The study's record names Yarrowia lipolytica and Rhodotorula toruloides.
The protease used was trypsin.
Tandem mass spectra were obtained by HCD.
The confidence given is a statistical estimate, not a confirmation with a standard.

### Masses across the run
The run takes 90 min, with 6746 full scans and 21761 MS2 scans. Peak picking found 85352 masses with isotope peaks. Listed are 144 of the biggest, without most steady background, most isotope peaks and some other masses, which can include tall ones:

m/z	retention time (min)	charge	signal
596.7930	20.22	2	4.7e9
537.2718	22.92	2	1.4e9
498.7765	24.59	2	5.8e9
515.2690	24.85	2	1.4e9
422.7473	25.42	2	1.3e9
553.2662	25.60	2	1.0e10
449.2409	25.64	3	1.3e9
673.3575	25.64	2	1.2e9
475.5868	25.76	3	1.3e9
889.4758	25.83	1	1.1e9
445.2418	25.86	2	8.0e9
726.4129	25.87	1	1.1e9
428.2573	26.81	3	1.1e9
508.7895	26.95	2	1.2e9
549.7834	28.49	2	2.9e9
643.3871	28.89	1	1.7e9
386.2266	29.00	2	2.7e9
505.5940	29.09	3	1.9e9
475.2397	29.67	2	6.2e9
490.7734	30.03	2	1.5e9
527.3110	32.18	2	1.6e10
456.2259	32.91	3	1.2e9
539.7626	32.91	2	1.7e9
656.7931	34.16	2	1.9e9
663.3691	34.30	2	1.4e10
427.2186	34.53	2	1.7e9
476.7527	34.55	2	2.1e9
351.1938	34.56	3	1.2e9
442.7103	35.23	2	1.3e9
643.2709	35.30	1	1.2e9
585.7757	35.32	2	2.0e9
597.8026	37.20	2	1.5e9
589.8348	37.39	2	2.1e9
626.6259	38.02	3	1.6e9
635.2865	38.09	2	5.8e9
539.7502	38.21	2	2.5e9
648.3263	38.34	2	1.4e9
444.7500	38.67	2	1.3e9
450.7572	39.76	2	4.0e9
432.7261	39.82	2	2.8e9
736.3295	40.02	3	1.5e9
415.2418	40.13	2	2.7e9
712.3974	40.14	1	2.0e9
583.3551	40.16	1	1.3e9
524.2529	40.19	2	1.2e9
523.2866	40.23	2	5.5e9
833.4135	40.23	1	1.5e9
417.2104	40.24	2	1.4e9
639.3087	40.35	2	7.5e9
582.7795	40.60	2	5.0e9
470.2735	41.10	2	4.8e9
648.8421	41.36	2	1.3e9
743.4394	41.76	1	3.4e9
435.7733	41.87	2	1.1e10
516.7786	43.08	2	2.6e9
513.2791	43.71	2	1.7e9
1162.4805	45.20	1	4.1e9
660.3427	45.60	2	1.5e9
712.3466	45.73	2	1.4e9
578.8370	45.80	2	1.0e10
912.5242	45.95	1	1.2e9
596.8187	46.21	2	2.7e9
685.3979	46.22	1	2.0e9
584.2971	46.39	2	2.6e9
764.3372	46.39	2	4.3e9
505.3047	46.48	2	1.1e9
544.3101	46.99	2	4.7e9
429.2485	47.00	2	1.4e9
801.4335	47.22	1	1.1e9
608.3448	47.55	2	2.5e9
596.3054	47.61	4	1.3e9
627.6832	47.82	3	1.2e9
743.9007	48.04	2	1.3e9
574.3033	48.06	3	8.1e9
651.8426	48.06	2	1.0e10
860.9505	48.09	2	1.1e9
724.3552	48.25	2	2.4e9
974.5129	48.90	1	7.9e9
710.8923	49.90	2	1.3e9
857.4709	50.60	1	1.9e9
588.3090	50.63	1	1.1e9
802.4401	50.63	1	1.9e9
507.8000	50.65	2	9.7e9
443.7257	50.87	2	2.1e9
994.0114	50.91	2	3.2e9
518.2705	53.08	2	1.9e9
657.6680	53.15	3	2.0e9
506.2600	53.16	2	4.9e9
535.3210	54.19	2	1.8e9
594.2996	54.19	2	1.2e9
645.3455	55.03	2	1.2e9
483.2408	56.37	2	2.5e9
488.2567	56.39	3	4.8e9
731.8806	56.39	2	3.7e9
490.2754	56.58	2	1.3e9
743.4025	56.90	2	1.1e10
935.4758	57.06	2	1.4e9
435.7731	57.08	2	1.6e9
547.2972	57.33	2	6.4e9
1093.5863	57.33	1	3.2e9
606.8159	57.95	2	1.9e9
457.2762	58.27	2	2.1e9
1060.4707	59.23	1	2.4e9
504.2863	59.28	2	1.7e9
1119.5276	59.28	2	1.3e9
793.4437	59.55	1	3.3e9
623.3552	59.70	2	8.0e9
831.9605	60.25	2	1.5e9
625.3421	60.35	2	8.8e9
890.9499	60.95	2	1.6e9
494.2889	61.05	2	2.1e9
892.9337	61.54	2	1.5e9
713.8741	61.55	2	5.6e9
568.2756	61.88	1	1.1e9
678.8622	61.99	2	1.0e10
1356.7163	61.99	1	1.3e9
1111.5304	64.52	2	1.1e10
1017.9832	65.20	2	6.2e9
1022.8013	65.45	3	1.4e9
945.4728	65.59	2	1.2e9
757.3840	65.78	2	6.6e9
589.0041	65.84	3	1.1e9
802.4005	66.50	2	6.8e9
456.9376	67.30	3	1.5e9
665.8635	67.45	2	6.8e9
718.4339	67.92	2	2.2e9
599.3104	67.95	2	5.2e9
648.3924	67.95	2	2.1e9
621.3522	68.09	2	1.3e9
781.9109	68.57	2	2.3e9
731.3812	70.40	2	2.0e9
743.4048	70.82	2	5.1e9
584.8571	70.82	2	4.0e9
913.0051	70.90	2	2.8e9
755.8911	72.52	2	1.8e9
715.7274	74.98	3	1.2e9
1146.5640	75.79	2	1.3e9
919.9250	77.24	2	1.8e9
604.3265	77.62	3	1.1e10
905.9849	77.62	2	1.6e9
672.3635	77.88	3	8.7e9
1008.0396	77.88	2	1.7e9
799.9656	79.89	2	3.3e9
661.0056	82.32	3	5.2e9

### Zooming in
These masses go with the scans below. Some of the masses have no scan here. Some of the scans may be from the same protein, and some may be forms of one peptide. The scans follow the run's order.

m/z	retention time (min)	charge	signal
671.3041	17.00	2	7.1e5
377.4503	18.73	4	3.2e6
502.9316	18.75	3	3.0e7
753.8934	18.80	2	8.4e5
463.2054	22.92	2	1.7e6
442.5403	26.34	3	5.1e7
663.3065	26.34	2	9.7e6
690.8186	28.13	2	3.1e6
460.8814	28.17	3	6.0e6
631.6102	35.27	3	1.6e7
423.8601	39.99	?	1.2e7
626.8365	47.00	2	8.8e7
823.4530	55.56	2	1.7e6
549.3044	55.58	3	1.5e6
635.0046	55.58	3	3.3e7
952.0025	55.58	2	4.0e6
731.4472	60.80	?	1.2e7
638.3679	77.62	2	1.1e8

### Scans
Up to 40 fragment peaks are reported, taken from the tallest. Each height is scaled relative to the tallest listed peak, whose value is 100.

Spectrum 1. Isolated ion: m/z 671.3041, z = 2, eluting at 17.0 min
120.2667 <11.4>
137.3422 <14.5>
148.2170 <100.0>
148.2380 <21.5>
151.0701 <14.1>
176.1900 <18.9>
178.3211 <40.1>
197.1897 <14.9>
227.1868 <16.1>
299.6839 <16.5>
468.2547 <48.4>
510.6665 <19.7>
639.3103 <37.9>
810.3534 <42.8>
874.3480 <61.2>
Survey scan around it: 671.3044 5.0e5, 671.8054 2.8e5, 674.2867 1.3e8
Peptide call: C[Nethylmaleimide]QVM[Oxidation]RDPHSK
Confidence in the match: tentative
Source protein: BY PROTMAP: gi|472582411|gb|EMS20097.1| transformer-SR ribonucleoprotein [Rhodosporidium toruloides NP11] gi|647402461|emb|CDR48717.1| RHTO0S19e03136g1_1 [Rhodosporidium toruloides] (FGENESH: predicted gene_13.265, A0A0K3CLN8), if the peptide is right
Assignments:
468.2547  y4
639.3103  precursor-CH4SO++
810.3534  b6-CH4SO
874.3480  b6

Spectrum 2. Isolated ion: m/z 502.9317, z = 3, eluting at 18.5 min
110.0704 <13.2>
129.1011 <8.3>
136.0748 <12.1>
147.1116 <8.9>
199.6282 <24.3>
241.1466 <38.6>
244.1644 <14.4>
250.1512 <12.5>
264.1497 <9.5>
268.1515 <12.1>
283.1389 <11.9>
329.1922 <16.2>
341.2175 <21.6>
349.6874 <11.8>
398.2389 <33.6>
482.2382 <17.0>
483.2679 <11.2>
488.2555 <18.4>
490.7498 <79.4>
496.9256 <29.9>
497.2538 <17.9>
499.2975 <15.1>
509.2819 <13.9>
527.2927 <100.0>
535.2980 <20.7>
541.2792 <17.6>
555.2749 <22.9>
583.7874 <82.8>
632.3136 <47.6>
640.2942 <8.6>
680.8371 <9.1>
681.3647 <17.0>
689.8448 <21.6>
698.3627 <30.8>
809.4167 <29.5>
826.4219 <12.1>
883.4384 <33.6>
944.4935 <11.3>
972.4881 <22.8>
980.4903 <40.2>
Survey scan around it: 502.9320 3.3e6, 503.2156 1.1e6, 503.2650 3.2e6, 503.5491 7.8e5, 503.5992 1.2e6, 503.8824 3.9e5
Peptide call: ARTPTPGQYHGPPK
Confidence in the match: confident
Source protein: BY PROTMAP: gi|472582411|gb|EMS20097.1| transformer-SR ribonucleoprotein [Rhodosporidium toruloides NP11] gi|647402461|emb|CDR48717.1| RHTO0S19e03136g1_1 [Rhodosporidium toruloides] (FGENESH: predicted gene_13.265, A0A0K3CLN8)
Assignments:
110.0704  H immonium
129.1011  y1-H2O
136.0748  Y immonium
147.1116  y1
244.1644  y2
264.1497  b5++
268.1515  y5++
283.1389  int(PGQ)
329.1922  b3
341.2175  y3
349.6874  y6++
398.2389  y4
482.2382  y9-NH3++
490.7498  y9++
496.9256  precursor-H2O+++
497.2538  precursor-NH3+++
499.2975  a5
509.2819  b5-H2O
527.2927  b5
535.2980  y5
541.2792  y10++
555.2749  b10++
583.7874  b11++
632.3136  b12++
680.8371  b13++
681.3647  b7
698.3627  y6
809.4167  b8
826.4219  y7
883.4384  y8
944.4935  a9
972.4881  b9
980.4903  y9

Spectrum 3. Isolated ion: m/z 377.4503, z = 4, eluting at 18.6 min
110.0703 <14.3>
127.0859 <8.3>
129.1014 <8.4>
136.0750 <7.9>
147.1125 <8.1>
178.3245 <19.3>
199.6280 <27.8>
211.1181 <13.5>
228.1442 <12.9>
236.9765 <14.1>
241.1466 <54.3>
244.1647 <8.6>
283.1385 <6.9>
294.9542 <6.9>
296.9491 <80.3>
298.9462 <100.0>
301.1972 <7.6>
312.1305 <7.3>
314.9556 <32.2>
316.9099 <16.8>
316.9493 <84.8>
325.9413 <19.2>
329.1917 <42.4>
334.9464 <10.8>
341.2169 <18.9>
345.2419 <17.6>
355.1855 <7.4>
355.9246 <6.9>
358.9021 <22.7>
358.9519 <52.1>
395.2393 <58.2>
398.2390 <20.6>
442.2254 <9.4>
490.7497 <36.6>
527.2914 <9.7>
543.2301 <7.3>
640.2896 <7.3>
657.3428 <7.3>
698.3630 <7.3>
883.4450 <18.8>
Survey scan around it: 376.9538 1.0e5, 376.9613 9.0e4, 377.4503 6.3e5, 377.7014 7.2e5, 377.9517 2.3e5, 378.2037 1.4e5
The same neutral mass as scan 2, in a different charge state and at about the same time. The peaks in common include that scan's b5, y1, y2, y3, y4, y6, y8 and y9++.
Peptide call: ARTPTPGQYHGPPK
Confidence in the match: confident
Source protein: BY PROTMAP: gi|472582411|gb|EMS20097.1| transformer-SR ribonucleoprotein [Rhodosporidium toruloides NP11] gi|647402461|emb|CDR48717.1| RHTO0S19e03136g1_1 [Rhodosporidium toruloides] (FGENESH: predicted gene_13.265, A0A0K3CLN8)
Assignments:
110.0703  H immonium
129.1014  y1-H2O
136.0750  Y immonium
147.1125  y1
211.1181  b2-NH3
228.1442  b2
244.1647  y2
283.1385  int(PGQ)
301.1972  a3
329.1917  b3
341.2169  y3
398.2390  y4
442.2254  y8++
490.7497  y9++
527.2914  b5
698.3630  y6
883.4450  y8

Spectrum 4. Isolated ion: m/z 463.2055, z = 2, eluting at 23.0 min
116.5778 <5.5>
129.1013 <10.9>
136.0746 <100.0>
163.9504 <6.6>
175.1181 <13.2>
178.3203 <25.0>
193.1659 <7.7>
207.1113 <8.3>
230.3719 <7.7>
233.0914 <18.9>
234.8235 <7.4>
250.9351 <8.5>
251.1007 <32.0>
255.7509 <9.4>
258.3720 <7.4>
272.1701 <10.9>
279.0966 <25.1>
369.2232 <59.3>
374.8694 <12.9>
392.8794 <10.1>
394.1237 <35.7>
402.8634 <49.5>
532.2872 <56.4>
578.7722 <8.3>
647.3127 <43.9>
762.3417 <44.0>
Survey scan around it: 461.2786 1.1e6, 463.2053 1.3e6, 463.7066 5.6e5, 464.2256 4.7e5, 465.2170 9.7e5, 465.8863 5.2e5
Peptide call: YDDYPPR
Confidence in the match: confident
Source protein: BY PROTMAP: gi|472582411|gb|EMS20097.1| transformer-SR ribonucleoprotein [Rhodosporidium toruloides NP11] gi|647402461|emb|CDR48717.1| RHTO0S19e03136g1_1 [Rhodosporidium toruloides] (FGENESH: predicted gene_13.265, A0A0K3CLN8)
Assignments:
136.0746  Y immonium
175.1181  y1
251.1007  a2
272.1701  y2
279.0966  b2
369.2232  y3
394.1237  b3
532.2872  y4
647.3127  y5
762.3417  y6

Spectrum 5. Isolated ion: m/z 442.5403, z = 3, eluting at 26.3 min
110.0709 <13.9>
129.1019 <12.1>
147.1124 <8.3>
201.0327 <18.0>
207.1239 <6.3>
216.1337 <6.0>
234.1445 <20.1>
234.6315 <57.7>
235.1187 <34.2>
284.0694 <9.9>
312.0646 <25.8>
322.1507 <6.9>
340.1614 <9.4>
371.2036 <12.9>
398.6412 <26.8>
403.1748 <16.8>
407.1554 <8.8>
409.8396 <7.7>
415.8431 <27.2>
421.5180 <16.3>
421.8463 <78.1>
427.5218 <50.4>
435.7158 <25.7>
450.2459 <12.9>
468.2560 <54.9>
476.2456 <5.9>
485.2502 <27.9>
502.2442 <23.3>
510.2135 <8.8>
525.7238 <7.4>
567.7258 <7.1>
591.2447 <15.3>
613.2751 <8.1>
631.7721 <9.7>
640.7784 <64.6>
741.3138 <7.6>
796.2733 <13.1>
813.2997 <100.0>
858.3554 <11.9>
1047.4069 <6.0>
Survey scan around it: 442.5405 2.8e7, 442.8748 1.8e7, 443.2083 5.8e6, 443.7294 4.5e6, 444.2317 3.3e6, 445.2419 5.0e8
Peptide call: C[Nethylmaleimide]QVMRDPHSK
Confidence in the match: confident
Source protein: BY PROTMAP: gi|472582411|gb|EMS20097.1| transformer-SR ribonucleoprotein [Rhodosporidium toruloides NP11] gi|647402461|emb|CDR48717.1| RHTO0S19e03136g1_1 [Rhodosporidium toruloides] (FGENESH: predicted gene_13.265, A0A0K3CLN8)
Assignments:
110.0709  H immonium
129.1019  y1-H2O
147.1124  y1
216.1337  y2-H2O
234.1445  y2
234.6315  y4++
322.1507  int(PHS)
371.2036  y3
403.1748  int(MRD)
435.7158  y7++
450.2459  y4-H2O
468.2560  y4
476.2456  y8-H2O++
485.2502  y8++
502.2442  int(VMRD)
858.3554  b6

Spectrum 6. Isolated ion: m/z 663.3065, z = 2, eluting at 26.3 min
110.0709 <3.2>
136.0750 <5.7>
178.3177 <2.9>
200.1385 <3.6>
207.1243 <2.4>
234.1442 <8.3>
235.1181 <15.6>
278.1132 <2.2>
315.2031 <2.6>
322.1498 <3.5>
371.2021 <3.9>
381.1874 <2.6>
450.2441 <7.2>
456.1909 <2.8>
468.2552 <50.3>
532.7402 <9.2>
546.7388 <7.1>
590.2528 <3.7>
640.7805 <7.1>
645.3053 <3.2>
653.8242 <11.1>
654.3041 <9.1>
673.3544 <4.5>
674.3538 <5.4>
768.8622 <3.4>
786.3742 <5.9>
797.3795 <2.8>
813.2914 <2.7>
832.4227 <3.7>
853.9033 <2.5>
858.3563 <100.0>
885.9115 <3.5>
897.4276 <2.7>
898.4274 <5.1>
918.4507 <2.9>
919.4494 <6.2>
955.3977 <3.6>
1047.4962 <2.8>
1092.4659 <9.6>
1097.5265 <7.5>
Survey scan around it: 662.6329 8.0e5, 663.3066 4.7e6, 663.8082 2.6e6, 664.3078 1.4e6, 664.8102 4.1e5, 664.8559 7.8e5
The same neutral mass as scan 5, in a different charge state and at about the same time. The peaks in common include that scan's b6, y2, y3 and y4.
Peptide call: C[Nethylmaleimide]QVMRDPHSK
Confidence in the match: fairly confident
Source protein: BY PROTMAP: gi|472582411|gb|EMS20097.1| transformer-SR ribonucleoprotein [Rhodosporidium toruloides NP11] gi|647402461|emb|CDR48717.1| RHTO0S19e03136g1_1 [Rhodosporidium toruloides] (FGENESH: predicted gene_13.265, A0A0K3CLN8)
Assignments:
110.0709  H immonium
207.1243  int(PH-CO)
234.1442  y2
235.1181  int(PH)
322.1498  int(PHS)
371.2021  y3
450.2441  y4-H2O
456.1909  b3
468.2552  y4
546.7388  b8++
590.2528  b9++
654.3041  precursor-H2O++
858.3563  b6
1092.4659  b8

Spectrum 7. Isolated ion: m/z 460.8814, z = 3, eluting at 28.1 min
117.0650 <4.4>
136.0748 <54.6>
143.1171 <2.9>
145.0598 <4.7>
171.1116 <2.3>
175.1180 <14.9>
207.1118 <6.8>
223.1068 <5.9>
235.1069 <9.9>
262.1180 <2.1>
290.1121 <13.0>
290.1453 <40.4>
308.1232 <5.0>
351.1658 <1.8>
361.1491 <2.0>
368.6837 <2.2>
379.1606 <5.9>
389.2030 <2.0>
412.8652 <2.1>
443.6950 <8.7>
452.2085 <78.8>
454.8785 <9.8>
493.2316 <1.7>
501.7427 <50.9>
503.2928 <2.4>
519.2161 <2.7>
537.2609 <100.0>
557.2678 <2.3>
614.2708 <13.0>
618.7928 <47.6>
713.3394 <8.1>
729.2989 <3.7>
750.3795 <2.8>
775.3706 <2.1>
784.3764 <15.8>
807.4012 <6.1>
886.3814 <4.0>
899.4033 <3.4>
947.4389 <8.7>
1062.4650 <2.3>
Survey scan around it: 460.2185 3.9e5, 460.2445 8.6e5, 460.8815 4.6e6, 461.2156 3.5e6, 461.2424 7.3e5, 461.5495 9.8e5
Peptide call: GSYAVPMRGGDDR
Confidence in the match: confident
Source protein: BY PROTMAP: gi|472582411|gb|EMS20097.1| transformer-SR ribonucleoprotein [Rhodosporidium toruloides NP11] gi|647402461|emb|CDR48717.1| RHTO0S19e03136g1_1 [Rhodosporidium toruloides] (FGENESH: predicted gene_13.265, A0A0K3CLN8)
Assignments:
117.0650  a2
136.0748  Y immonium
143.1171  int(AV-CO)
145.0598  b2
171.1116  int(AV)
175.1180  y1
207.1118  int(YA-CO)
235.1069  int(YA)
290.1121  b3-H2O
290.1453  y2
308.1232  b3
351.1658  a4
361.1491  b4-H2O
379.1606  b4
412.8652  y11+++
443.6950  y8-NH3++
452.2085  y8++
454.8785  precursor-H2O+++
493.2316  y9-NH3++
501.7427  y9++
519.2161  y5
537.2609  y10++
557.2678  b6-H2O
614.2708  int(PMRGGD)
618.7928  y11++
886.3814  y8-NH3

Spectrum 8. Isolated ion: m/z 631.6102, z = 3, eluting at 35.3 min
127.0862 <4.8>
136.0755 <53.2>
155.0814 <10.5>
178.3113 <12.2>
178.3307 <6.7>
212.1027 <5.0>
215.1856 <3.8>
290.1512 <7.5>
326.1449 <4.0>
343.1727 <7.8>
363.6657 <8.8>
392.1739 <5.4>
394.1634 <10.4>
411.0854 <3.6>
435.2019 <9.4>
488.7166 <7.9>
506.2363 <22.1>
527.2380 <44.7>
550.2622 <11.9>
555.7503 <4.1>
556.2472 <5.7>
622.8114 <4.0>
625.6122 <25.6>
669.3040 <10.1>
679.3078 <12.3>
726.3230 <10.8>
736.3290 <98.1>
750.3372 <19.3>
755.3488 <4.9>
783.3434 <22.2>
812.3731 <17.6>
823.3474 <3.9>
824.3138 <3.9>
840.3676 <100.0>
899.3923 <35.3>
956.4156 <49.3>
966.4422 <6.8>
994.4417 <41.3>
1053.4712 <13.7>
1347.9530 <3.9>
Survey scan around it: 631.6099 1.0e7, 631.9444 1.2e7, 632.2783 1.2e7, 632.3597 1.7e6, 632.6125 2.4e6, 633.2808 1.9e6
Peptide call: RYDAYGGGPGYGERPYD
Confidence in the match: confident
Source protein: BY PROTMAP: gi|472582411|gb|EMS20097.1| transformer-SR ribonucleoprotein [Rhodosporidium toruloides NP11] gi|647402461|emb|CDR48717.1| RHTO0S19e03136g1_1 [Rhodosporidium toruloides] (FGENESH: predicted gene_13.265, A0A0K3CLN8)
Assignments:
127.0862  int(GP-CO)
136.0755  Y immonium
155.0814  int(GP)
212.1027  int(GGP)
326.1449  b5-H2O++
343.1727  int(GER)
363.6657  b6++
392.1739  b7++
394.1634  y3
435.2019  b3
488.7166  b10-H2O++
506.2363  b4
527.2380  y9++
550.2622  y4
555.7503  y10++
625.6122  precursor-H2O+++
669.3040  b5
679.3078  y5
726.3230  b6
736.3290  y6
750.3372  b14++
755.3488  a7
783.3434  b7
812.3731  a8
823.3474  b8-NH3
840.3676  b8
899.3923  y7
956.4156  y8
966.4422  a10
994.4417  b10
1053.4712  y9

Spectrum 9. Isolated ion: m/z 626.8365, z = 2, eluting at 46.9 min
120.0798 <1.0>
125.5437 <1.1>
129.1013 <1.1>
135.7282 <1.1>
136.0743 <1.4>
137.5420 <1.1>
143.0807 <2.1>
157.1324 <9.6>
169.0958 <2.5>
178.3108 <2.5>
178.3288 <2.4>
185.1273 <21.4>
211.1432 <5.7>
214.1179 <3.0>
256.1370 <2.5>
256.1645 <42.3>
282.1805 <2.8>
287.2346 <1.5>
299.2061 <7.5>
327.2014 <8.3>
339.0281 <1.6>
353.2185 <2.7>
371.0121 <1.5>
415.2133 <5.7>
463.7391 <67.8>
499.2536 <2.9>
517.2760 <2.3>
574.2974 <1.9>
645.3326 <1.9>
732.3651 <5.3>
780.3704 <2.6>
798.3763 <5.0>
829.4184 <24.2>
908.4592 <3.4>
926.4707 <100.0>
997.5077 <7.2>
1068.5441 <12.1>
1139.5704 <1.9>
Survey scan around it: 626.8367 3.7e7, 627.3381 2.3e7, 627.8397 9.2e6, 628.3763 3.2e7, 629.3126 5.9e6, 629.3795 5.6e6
Peptide call: LAAAPPSAGPWSK
Confidence in the match: confident
Source protein: ATP-dependent RNA helicase (Rt10032_c02g0899, A0A511K974)
Assignments:
129.1013  y1-H2O
143.0807  int(AA)
157.1324  a2
169.0958  int(AP)
185.1273  b2
214.1179  int(AAA)
256.1645  b3
299.2061  a4
327.2014  b4
415.2133  y8++
463.7391  y9++
499.2536  y10++
517.2760  y4
574.2974  y5
645.3326  y6
732.3651  y7
829.4184  y8
908.4592  y9-H2O
926.4707  y9
997.5077  y10
1068.5441  y11
1139.5704  y12

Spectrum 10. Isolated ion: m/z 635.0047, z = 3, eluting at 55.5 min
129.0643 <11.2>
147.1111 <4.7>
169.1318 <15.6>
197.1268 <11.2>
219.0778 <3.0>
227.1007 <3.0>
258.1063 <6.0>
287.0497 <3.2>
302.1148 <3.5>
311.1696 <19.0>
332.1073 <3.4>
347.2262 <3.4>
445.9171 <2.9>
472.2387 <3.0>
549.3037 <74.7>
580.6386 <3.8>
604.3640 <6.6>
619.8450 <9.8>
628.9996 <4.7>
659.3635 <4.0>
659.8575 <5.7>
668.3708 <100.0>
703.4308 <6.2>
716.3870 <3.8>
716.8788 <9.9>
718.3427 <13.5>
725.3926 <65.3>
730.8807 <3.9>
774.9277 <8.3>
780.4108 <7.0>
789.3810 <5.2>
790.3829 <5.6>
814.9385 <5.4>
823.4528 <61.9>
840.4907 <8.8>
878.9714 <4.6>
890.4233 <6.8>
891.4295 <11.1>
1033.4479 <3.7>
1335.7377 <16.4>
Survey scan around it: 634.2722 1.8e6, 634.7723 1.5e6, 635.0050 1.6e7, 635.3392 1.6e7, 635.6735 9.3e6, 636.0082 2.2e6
Peptide call: GAEPVNPGNNLHVSGLSLK
Confidence in the match: confident
Source protein: BY PROTMAP: gi|472582411|gb|EMS20097.1| transformer-SR ribonucleoprotein [Rhodosporidium toruloides NP11] gi|647402461|emb|CDR48717.1| RHTO0S19e03136g1_1 [Rhodosporidium toruloides] (FGENESH: predicted gene_13.265, A0A0K3CLN8)
Assignments:
129.0643  b2
147.1111  y1
169.1318  int(PV-CO)
197.1268  int(PV)
227.1007  int(EP)
258.1063  b3
311.1696  int(PVN)
347.2262  y3
549.3037  y16+++
604.3640  y6
619.8450  y12++
628.9996  precursor-H2O+++
659.3635  y13-H2O++
659.8575  y13-NH3++
668.3708  y13++
703.4308  y7
716.3870  y14-H2O++
716.8788  y14-NH3++
725.3926  y14++
774.9277  y15++
814.9385  y16-NH3++
823.4528  y16++
840.4907  y8
878.9714  y17-H2O++
1335.7377  y13

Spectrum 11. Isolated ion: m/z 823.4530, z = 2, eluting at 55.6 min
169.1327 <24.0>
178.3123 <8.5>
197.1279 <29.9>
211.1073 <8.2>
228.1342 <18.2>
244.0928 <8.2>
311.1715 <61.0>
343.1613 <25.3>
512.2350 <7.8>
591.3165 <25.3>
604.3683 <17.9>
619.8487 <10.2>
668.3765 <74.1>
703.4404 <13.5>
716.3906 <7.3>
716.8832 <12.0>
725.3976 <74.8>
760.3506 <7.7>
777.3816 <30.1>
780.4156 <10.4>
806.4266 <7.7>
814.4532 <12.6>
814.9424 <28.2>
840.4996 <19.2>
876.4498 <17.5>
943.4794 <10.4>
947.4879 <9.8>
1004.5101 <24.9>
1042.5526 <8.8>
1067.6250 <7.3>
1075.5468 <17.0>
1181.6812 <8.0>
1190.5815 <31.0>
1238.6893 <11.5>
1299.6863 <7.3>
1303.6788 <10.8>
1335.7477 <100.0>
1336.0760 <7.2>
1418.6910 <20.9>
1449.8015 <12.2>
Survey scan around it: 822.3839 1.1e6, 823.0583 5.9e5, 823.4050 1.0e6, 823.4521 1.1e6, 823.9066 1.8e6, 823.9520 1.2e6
Against scan 10, the neutral mass is about 257.10 Da lighter. The two peak together, so the shorter may have broken off the longer in the ion source. Shared peaks include that scan's y6, y7, y8, y12++, y13, y13++ and y14++.
Peptide call: PVNPGNNLHVSGLSLK
Confidence in the match: confident
Source protein: BY PROTMAP: gi|472582411|gb|EMS20097.1| transformer-SR ribonucleoprotein [Rhodosporidium toruloides NP11] gi|647402461|emb|CDR48717.1| RHTO0S19e03136g1_1 [Rhodosporidium toruloides] (FGENESH: predicted gene_13.265, A0A0K3CLN8)
Assignments:
169.1327  a2
197.1279  b2
228.1342  int(NL)
311.1715  b3
604.3683  y6
619.8487  y12++
668.3765  y13++
703.4404  y7
716.3906  y14-H2O++
716.8832  y14-NH3++
725.3976  y14++
806.4266  b8
814.4532  precursor-H2O++
814.9424  precursor-NH3++
840.4996  y8
943.4794  b9
1042.5526  b10
1067.6250  y10
1181.6812  y11
1238.6893  y12
1299.6863  b13
1335.7477  y13
1449.8015  y14

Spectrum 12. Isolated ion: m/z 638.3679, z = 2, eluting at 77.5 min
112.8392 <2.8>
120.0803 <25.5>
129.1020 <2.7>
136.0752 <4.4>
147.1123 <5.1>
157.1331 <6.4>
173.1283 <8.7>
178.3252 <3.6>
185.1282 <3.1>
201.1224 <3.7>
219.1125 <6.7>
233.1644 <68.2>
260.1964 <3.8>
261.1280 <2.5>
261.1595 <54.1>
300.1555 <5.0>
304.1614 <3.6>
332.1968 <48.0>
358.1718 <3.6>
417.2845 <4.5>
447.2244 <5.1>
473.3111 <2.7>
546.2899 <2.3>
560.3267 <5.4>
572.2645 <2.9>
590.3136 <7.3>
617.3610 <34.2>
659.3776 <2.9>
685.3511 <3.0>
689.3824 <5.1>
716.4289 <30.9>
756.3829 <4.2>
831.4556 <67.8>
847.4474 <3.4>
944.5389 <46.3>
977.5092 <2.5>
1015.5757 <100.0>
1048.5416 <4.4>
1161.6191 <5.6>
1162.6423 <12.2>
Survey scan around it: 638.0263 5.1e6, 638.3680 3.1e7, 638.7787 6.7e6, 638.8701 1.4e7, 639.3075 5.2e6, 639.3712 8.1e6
Peptide call: LFALDVGSNVLK
Confidence in the match: confident
Source protein: Adenylate cyclase (FGENESH: predicted gene_3.471, A0A0K3C8T6)
Assignments:
120.0803  F immonium
129.1020  y1-H2O
147.1123  y1
157.1331  int(AL-CO)
185.1282  int(AL)
219.1125  int(FA)
233.1644  a2
260.1964  y2
261.1595  b2
300.1555  int(ALD)
332.1968  b3
358.1718  int(VGSN)
447.2244  int(FALD)
473.3111  y4
617.3610  y6
659.3776  b6
716.4289  y7
831.4556  y8
944.5389  y9
1015.5757  y10
1162.6423  y11

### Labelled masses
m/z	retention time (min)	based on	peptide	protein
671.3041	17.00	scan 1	C[Nethylmaleimide]QVM[Oxidation]RDPHSK (uncertain)	BY PROTMAP: gi|472582411|gb|EMS20097.1| transformer-SR ribonucleoprotein [Rhodosporidium toruloides NP11] gi|647402461|emb|CDR48717.1| RHTO0S19e03136g1_1 [Rhodosporidium toruloides] (A0A0K3CLN8), if the peptide is right
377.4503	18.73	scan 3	ARTPTPGQYHGPPK	BY PROTMAP: gi|472582411|gb|EMS20097.1| transformer-SR ribonucleoprotein [Rhodosporidium toruloides NP11] gi|647402461|emb|CDR48717.1| RHTO0S19e03136g1_1 [Rhodosporidium toruloides] (A0A0K3CLN8)
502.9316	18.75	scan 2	ARTPTPGQYHGPPK	BY PROTMAP: gi|472582411|gb|EMS20097.1| transformer-SR ribonucleoprotein [Rhodosporidium toruloides NP11] gi|647402461|emb|CDR48717.1| RHTO0S19e03136g1_1 [Rhodosporidium toruloides] (A0A0K3CLN8)
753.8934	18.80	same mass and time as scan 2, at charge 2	ARTPTPGQYHGPPK	BY PROTMAP: gi|472582411|gb|EMS20097.1| transformer-SR ribonucleoprotein [Rhodosporidium toruloides NP11] gi|647402461|emb|CDR48717.1| RHTO0S19e03136g1_1 [Rhodosporidium toruloides] (A0A0K3CLN8)
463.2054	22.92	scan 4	YDDYPPR	BY PROTMAP: gi|472582411|gb|EMS20097.1| transformer-SR ribonucleoprotein [Rhodosporidium toruloides NP11] gi|647402461|emb|CDR48717.1| RHTO0S19e03136g1_1 [Rhodosporidium toruloides] (A0A0K3CLN8)
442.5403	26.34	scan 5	C[Nethylmaleimide]QVMRDPHSK	BY PROTMAP: gi|472582411|gb|EMS20097.1| transformer-SR ribonucleoprotein [Rhodosporidium toruloides NP11] gi|647402461|emb|CDR48717.1| RHTO0S19e03136g1_1 [Rhodosporidium toruloides] (A0A0K3CLN8)
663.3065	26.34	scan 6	C[Nethylmaleimide]QVMRDPHSK	BY PROTMAP: gi|472582411|gb|EMS20097.1| transformer-SR ribonucleoprotein [Rhodosporidium toruloides NP11] gi|647402461|emb|CDR48717.1| RHTO0S19e03136g1_1 [Rhodosporidium toruloides] (A0A0K3CLN8)
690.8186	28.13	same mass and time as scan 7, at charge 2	GSYAVPMRGGDDR	BY PROTMAP: gi|472582411|gb|EMS20097.1| transformer-SR ribonucleoprotein [Rhodosporidium toruloides NP11] gi|647402461|emb|CDR48717.1| RHTO0S19e03136g1_1 [Rhodosporidium toruloides] (A0A0K3CLN8)
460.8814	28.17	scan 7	GSYAVPMRGGDDR	BY PROTMAP: gi|472582411|gb|EMS20097.1| transformer-SR ribonucleoprotein [Rhodosporidium toruloides NP11] gi|647402461|emb|CDR48717.1| RHTO0S19e03136g1_1 [Rhodosporidium toruloides] (A0A0K3CLN8)
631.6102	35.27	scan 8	RYDAYGGGPGYGERPYD	BY PROTMAP: gi|472582411|gb|EMS20097.1| transformer-SR ribonucleoprotein [Rhodosporidium toruloides NP11] gi|647402461|emb|CDR48717.1| RHTO0S19e03136g1_1 [Rhodosporidium toruloides] (A0A0K3CLN8)
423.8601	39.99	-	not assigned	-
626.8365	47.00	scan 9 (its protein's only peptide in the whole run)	LAAAPPSAGPWSK	ATP-dependent RNA helicase (A0A511K974) (rests on one peptide)
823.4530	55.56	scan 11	PVNPGNNLHVSGLSLK	BY PROTMAP: gi|472582411|gb|EMS20097.1| transformer-SR ribonucleoprotein [Rhodosporidium toruloides NP11] gi|647402461|emb|CDR48717.1| RHTO0S19e03136g1_1 [Rhodosporidium toruloides] (A0A0K3CLN8)
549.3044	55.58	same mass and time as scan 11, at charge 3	PVNPGNNLHVSGLSLK	BY PROTMAP: gi|472582411|gb|EMS20097.1| transformer-SR ribonucleoprotein [Rhodosporidium toruloides NP11] gi|647402461|emb|CDR48717.1| RHTO0S19e03136g1_1 [Rhodosporidium toruloides] (A0A0K3CLN8)
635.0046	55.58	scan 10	GAEPVNPGNNLHVSGLSLK	BY PROTMAP: gi|472582411|gb|EMS20097.1| transformer-SR ribonucleoprotein [Rhodosporidium toruloides NP11] gi|647402461|emb|CDR48717.1| RHTO0S19e03136g1_1 [Rhodosporidium toruloides] (A0A0K3CLN8)
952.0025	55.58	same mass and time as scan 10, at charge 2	GAEPVNPGNNLHVSGLSLK	BY PROTMAP: gi|472582411|gb|EMS20097.1| transformer-SR ribonucleoprotein [Rhodosporidium toruloides NP11] gi|647402461|emb|CDR48717.1| RHTO0S19e03136g1_1 [Rhodosporidium toruloides] (A0A0K3CLN8)
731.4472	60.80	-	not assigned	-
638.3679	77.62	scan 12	LFALDVGSNVLK	Adenylate cyclase (A0A0K3C8T6)

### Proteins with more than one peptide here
- Scans 2, 3, 4, 5, 6, 7, 8, 10 and 11: 7 peptides of BY PROTMAP: gi|472582411|gb|EMS20097.1| transformer-SR ribonucleoprotein [Rhodosporidium toruloides NP11] gi|647402461|emb|CDR48717.1| RHTO0S19e03136g1_1 [Rhodosporidium toruloides] (FGENESH: predicted gene_13.265, A0A0K3CLN8). These scans cover residues 53-71, 90-99, 142-172, 210-216 and 225-237 of its 265 residues. Scan 1 may belong here too.